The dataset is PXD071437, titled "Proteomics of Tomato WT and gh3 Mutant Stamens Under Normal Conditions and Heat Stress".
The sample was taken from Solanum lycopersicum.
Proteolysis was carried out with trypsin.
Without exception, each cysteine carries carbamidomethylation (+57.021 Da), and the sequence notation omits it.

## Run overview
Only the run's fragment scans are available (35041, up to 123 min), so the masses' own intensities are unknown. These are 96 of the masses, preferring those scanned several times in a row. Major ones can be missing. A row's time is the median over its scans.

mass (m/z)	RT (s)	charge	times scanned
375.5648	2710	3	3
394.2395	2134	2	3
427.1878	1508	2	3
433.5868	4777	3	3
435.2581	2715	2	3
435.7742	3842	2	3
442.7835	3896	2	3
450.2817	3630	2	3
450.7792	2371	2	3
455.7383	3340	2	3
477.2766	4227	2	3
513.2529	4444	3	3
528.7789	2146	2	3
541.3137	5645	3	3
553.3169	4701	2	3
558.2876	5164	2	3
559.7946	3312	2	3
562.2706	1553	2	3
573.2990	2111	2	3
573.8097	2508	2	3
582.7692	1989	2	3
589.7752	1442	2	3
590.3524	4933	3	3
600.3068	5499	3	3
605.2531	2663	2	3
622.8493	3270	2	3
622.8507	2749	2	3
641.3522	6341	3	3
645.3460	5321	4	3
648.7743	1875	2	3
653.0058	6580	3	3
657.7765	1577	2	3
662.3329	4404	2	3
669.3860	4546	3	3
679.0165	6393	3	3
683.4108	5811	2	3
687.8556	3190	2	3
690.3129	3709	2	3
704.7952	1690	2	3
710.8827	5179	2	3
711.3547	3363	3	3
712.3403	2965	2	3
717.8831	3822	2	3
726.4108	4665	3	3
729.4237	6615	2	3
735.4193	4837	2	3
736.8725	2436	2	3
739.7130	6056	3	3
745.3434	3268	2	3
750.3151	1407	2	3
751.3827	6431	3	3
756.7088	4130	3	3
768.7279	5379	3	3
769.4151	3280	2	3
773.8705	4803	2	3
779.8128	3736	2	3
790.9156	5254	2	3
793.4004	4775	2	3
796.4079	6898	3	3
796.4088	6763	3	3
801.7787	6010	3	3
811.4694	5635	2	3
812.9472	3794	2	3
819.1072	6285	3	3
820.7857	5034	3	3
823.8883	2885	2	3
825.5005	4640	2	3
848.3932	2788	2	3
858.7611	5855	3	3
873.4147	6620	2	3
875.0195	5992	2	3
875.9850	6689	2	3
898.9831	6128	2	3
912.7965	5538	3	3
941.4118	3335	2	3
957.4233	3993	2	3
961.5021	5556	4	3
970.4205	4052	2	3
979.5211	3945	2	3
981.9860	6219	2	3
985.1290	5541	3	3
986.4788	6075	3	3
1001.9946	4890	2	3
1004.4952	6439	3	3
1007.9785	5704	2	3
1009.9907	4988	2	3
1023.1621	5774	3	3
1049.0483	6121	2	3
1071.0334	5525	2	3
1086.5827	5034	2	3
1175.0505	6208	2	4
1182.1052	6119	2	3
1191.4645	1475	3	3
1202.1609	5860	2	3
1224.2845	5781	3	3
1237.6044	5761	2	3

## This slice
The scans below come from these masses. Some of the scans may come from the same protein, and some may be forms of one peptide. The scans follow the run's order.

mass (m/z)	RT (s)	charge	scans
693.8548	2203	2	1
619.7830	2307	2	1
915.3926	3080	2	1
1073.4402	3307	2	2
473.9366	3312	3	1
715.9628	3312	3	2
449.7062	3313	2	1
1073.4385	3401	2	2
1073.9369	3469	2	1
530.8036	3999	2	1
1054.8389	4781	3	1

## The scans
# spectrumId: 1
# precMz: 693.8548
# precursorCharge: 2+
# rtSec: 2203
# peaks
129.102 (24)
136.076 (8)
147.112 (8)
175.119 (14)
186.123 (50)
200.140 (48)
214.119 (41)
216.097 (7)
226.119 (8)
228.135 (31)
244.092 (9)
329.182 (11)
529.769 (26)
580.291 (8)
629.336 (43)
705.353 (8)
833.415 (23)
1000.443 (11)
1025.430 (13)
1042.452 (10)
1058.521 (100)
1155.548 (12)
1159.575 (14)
Peptide call: NITPQQESSGLGR 99%
What each peak is:
y1: 175.119
a2: 200.140
int(PQ): 226.119
b2: 228.135
b3: 329.182
y10++: 529.769
y11++: 580.291
y7: 705.353
y8: 833.415
y10: 1058.521
b11: 1155.548
y11: 1159.575

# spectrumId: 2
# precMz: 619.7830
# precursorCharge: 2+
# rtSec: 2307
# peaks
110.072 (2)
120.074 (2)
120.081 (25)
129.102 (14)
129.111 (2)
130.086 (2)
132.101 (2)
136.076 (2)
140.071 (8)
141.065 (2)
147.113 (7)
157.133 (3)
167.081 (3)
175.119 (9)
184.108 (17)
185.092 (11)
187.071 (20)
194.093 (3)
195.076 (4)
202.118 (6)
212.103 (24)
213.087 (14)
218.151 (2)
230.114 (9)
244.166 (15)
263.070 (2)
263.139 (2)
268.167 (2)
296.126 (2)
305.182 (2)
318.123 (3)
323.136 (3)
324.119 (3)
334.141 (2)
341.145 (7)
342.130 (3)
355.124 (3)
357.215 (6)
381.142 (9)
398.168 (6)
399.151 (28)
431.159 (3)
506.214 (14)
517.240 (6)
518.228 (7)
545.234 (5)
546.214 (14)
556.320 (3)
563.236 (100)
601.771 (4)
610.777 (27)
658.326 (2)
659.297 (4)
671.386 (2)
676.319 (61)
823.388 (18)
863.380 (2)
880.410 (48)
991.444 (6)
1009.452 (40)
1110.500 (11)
Peptide call: QTEGFIGGNCR 99%
What each peak is:
imm(F): 120.081
y1: 175.119
int(EG): 187.071
a2: 202.118
b2-H2O: 212.103
b2-NH3: 213.087
b2: 230.114
y2-NH3: 318.123
int(EGF): 334.141
b3-H2O: 341.145
b3-NH3: 342.130
b4-H2O: 398.168
b4-NH3: 399.151
y4: 506.214
b5-H2O: 545.234
b5-NH3: 546.214
prec-H2O++: 610.777
b6-H2O: 658.326
b6-NH3: 659.297
y7: 823.388
y8-NH3: 863.380
y8: 880.410
y9-H2O: 991.444
y9: 1009.452
y10: 1110.500

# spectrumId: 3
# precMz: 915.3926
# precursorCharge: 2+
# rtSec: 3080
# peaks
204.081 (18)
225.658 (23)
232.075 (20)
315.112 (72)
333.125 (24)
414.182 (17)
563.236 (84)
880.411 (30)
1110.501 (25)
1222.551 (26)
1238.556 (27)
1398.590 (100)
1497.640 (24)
Peptide call: CATVCQTEGFIGGNCR 90%
What each peak is:
a2: 204.081
b2: 232.075
b3-H2O: 315.112
b3: 333.125
b4-H2O: 414.182
y5: 563.236
y8: 880.411
y10: 1110.501
y11: 1238.556
y12: 1398.590

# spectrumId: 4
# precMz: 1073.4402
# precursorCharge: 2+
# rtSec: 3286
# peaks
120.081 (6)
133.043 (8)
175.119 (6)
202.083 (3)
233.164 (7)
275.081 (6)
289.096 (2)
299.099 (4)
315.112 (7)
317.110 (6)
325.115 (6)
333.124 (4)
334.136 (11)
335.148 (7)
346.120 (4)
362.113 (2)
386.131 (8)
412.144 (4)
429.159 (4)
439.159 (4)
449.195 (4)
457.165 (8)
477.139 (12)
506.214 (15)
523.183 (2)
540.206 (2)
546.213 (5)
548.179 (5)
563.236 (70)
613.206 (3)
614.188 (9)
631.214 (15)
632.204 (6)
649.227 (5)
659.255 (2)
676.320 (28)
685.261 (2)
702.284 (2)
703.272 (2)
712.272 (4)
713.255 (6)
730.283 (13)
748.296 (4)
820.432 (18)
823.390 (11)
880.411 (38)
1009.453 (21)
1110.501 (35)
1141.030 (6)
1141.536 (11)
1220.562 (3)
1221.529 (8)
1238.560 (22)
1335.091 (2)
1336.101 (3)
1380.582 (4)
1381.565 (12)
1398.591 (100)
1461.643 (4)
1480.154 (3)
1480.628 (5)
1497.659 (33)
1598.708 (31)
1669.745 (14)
Compared with scan 3, this peptide measures about 316.10 Da heavier. The peaks in common include that scan's y5, y8, y10, y11 and y12. Shifted by that mass: scan 3's b2 to 548.179 (b5 here), b3 to 649.227 (b6 here).
Peptide call: DSNCATVCQTEGFIGGNCR 99%
What each peak is:
imm(F): 120.081
imm(C(cam)): 133.043
y1: 175.119
int(SN): 202.083
int(NC): 275.081
int(CQ): 289.096
b3-H2O: 299.099
int(CAT-H2O): 315.112
b3: 317.110
int(CAT): 333.124
y2: 335.148
int(NCA): 346.120
int(SNC): 362.113
y3: 449.195
b4: 477.139
y4: 506.214
y5-NH3: 546.213
b5: 548.179
y5: 563.236
b6-H2O: 631.214
b6-NH3: 632.204
b6: 649.227
y6: 676.320
b7-H2O: 730.283
b7: 748.296
y7: 823.390
y8: 880.411
y9: 1009.453
y10: 1110.501
y11-NH3: 1221.529
y11: 1238.560
y12-H2O: 1380.582
y12-NH3: 1381.565
y12: 1398.591
y13-NH3: 1480.628
y13: 1497.659
y14: 1598.708
y15: 1669.745

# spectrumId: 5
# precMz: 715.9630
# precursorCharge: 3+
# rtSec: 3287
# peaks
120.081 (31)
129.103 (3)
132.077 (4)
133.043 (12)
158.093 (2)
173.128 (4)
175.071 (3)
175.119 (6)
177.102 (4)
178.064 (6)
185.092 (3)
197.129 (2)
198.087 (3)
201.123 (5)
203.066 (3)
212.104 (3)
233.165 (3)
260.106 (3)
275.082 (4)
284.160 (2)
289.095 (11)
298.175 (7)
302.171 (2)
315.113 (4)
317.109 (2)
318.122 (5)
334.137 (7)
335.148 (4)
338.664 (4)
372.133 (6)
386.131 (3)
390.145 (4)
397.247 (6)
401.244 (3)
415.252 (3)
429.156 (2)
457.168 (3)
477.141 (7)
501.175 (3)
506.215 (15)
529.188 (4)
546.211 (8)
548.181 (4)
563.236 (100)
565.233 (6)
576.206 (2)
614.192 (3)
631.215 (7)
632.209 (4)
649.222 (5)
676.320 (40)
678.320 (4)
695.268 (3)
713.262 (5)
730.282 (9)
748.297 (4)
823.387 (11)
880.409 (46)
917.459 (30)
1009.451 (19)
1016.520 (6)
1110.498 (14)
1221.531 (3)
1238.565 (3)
Same neutral mass as scan 4, in a different charge state and at about the same time. The peaks in common include that scan's y4, y5, y6, y7, y8, y9, y10 and y11.
Peptide call: DSNCATVCQTEGFIGGNCR 99%
What each peak is:
imm(F): 120.081
imm(C(cam)): 133.043
y1-NH3: 158.093
int(TV-CO): 173.128
a2: 175.071
y1: 175.119
int(TV): 201.123
b2: 203.066
int(VC): 260.106
int(NC): 275.082
int(CQ): 289.095
b3: 317.109
y2-NH3: 318.122
int(EGF): 334.137
y2: 335.148
y6++: 338.664
int(CQT-H2O): 372.133
int(CQT): 390.145
b4: 477.141
y4: 506.215
y5-NH3: 546.211
b5: 548.181
y5: 563.236
b6-H2O: 631.215
b6: 649.222
y6: 676.320
b7-H2O: 730.282
b7: 748.297
y7: 823.387
y8: 880.409
y9: 1009.451
y10: 1110.498
y11-NH3: 1221.531
y11: 1238.565

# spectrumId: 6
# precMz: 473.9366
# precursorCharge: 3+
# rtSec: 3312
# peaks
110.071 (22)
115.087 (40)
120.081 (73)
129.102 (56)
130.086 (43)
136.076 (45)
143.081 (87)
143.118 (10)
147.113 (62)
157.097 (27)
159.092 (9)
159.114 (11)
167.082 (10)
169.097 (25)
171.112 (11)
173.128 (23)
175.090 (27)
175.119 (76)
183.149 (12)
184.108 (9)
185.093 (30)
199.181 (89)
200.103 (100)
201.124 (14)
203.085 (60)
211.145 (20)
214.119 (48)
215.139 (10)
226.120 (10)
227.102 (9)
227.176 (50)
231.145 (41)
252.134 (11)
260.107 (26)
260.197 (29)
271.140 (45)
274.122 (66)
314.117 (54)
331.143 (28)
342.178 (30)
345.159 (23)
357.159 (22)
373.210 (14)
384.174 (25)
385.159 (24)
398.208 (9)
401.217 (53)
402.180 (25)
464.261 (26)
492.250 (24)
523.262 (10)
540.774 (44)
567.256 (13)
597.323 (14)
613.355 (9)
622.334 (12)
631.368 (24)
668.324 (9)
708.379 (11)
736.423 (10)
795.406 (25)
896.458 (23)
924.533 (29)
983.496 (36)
Peptide call: LILPSTSGHIPER 95%; else LILPSTTGHVPER 5%
Another sequence also explains some of the peaks.
What each peak is (first sequence):
imm(H): 110.071
y1: 175.119
a2: 199.181
b2: 227.176
y7++: 398.208
y3: 401.217
y9++: 492.250
y10++: 540.774
int(PSTSGH): 567.256
y11++: 597.323
y6: 708.379
y7: 795.406
y8: 896.458
y9: 983.496

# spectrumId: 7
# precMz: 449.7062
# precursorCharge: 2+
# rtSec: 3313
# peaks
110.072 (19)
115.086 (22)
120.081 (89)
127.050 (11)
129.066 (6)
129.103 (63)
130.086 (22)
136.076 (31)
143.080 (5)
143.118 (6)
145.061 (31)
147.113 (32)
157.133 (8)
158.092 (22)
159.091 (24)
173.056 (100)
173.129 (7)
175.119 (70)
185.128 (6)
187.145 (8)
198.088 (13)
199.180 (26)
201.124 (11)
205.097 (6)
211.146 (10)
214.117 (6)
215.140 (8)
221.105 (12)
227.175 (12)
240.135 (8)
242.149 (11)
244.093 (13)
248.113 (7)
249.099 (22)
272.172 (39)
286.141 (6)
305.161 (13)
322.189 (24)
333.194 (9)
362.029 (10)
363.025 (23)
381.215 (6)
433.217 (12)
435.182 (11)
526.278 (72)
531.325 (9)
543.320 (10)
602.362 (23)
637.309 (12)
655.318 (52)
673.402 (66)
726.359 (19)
Peptide call: DGAEGFFR 99%
What each peak is:
imm(F): 120.081
int(GA): 129.066
a2: 145.061
y1-NH3: 158.092
b2: 173.056
y1: 175.119
int(GF): 205.097
b3: 244.093
y2-NH3: 305.161
y2: 322.189
y4: 526.278
y5-H2O: 637.309
y5: 655.318
y6: 726.359

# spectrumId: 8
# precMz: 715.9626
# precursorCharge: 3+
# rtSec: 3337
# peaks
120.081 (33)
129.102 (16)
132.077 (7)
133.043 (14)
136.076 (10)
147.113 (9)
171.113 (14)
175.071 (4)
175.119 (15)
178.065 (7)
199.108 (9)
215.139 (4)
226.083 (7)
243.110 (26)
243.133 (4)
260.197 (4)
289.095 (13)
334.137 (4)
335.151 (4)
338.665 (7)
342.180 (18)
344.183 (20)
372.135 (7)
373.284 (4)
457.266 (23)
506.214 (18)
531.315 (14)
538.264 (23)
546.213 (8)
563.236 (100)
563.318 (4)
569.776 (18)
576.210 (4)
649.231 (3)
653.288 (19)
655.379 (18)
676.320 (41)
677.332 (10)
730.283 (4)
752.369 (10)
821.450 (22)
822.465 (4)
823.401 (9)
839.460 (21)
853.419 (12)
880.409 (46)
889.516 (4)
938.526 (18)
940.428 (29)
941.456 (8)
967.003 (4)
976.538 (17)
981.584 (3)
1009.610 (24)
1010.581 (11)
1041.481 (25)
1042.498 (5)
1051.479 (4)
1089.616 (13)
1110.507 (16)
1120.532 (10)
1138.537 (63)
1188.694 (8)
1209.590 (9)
Same neutral mass as scan 4, in a different charge state. Shared peaks include that scan's y1, y2, y4, y5, y6, y7, y8 and y10.
Peptide call: DSNCATVCQTEGFIGGNCR 99%
What each peak is:
imm(F): 120.081
imm(C(cam)): 133.043
a2: 175.071
y1: 175.119
y2: 335.151
y6++: 338.665
int(IGGN): 342.180
y4: 506.214
y5-NH3: 546.213
y5: 563.236
b6: 649.231
y6: 676.320
b7-H2O: 730.283
y7: 823.401
y8: 880.409
y10: 1110.507
Further peaks fit a co-eluting peptide: KPTGLSAPSVAPTSTVDAYER, 3+, precursor 716.37. Ions: y4 538.264, y5 653.288, b7 655.379, b9 839.460, y9 1041.481, y10 1138.537

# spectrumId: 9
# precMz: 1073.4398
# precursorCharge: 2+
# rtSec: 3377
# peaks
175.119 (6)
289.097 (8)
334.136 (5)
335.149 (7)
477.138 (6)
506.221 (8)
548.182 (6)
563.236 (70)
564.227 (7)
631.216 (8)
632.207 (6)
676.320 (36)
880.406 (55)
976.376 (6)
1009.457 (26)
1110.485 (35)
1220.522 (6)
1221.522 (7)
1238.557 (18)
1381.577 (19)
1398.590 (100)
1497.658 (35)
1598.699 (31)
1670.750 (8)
The same precursor as scan 4, but 2 min later. Recurring here: scan 4's y6, y8, y9, y10, y11, y12, y13 and y14.
Peptide call: DSNCATVCQTEGFIGGNCR 99%
What each peak is:
y1: 175.119
int(CQ): 289.097
y2: 335.149
b4: 477.138
y4: 506.221
b5: 548.182
y5: 563.236
b6-H2O: 631.216
b6-NH3: 632.207
y6: 676.320
y8: 880.406
y9: 1009.457
y10: 1110.485
y11-NH3: 1221.522
y11: 1238.557
y12-NH3: 1381.577
y12: 1398.590
y13: 1497.658
y14: 1598.699

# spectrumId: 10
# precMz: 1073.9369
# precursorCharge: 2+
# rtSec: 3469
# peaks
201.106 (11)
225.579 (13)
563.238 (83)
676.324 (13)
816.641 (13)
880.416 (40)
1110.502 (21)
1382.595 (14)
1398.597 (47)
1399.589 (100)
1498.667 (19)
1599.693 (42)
Against scan 5, the neutral mass is about 0.99 Da heavier. Shared peaks include scan 5's y5, y6, y8 and y10.
Peptide call: DSNCATVCQ[Deamidated]TEGFIGGNCR 80%; else DSN[Deamidated]CATVCQTEGFIGGNCR 5%; else anything else 15%
The peaks do not settle the modification site.
What each peak is (first sequence):
y5: 563.238
y6: 676.324
y8: 880.416
y10: 1110.502
y12: 1399.589
y13: 1498.667
y14: 1599.693

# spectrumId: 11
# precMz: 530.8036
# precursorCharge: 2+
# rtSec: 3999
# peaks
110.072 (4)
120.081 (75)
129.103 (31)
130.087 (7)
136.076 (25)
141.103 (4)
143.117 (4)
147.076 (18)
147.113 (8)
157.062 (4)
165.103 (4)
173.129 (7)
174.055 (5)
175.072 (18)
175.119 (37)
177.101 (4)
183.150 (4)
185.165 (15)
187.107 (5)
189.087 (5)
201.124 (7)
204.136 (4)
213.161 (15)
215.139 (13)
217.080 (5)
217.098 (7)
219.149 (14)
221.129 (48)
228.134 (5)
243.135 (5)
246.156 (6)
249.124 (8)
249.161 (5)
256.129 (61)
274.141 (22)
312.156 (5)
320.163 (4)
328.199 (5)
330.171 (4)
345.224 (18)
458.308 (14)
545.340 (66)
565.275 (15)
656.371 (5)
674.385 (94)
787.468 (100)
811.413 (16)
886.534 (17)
Peptide call: VSSAARRSAR 35%; else anything else 65%
What each peak is:
y1: 175.119
b2: 187.107
y2: 246.156
b3-H2O: 256.129
b3: 274.141
y7: 787.468

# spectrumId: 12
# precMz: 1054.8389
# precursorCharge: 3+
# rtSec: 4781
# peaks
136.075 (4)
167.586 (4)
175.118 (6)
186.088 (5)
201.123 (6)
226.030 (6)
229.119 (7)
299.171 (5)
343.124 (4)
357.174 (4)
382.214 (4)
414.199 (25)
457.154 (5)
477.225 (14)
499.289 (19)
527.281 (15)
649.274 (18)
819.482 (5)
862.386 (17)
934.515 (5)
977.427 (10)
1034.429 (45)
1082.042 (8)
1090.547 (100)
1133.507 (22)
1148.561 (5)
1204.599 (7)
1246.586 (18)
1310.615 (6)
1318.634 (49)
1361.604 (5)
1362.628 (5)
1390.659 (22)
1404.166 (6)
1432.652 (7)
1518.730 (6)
Peptide call: VEQGIPEDDPRNPAVIADLVGDNVGDCAAR 99%
What each peak is:
y1: 175.118
int(QG): 186.088
a2: 201.123
b2: 229.119
int(QGI): 299.171
b3: 357.174
b4: 414.199
y4: 477.225
a5: 499.289
b5: 527.281
y6: 649.274
y8: 862.386
y9: 977.427
y10: 1034.429
y21-NH3++: 1082.042
y21++: 1090.547
y11: 1133.507
y12: 1246.586
y25++: 1318.634
y13: 1361.604
y14: 1432.652
b14: 1518.730

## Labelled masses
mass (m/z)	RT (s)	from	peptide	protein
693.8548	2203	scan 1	NITPQQESSGLGR	LeVP3
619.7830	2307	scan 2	QTEGFIGGNCR	Defensin protein (B1N679)
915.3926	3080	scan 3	CATVCQTEGFIGGNCR	Defensin protein (B1N679)
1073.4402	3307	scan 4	DSNCATVCQTEGFIGGNCR	Defensin protein (B1N679)
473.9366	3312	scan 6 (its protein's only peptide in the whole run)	LILPSTSGHIPER	Protein SIEVE ELEMENT OCCLUSION B-like (K4BYA6) (rests on one peptide)
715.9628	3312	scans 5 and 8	DSNCATVCQTEGFIGGNCR	Defensin protein (B1N679)
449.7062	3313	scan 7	DGAEGFFR	LeVP3
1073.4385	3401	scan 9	DSNCATVCQTEGFIGGNCR	Defensin protein (B1N679)
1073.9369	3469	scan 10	DSNCATVCQ[Deamidated]TEGFIGGNCR (site uncertain)	Defensin protein (B1N679)
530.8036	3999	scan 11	VSSAARRSAR (only a guess)	LeVP3, if the peptide is right
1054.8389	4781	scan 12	VEQGIPEDDPRNPAVIADLVGDNVGDCAAR	LeVP3

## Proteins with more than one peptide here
- Scans 1, 7 and 12: 3 peptides of H(+)-exporting diphosphatase (LeVP3, K4BTH5). These scans cover residues 106-113, 138-150 and 283-312 of its 800 residues. Scan 11 may belong here too.
- Scans 2, 3, 4, 5, 8, 9 and 10: 3 peptides of Defensin protein (LOC101263224, B1N679). These scans cover residues 49-67 of its 79 residues.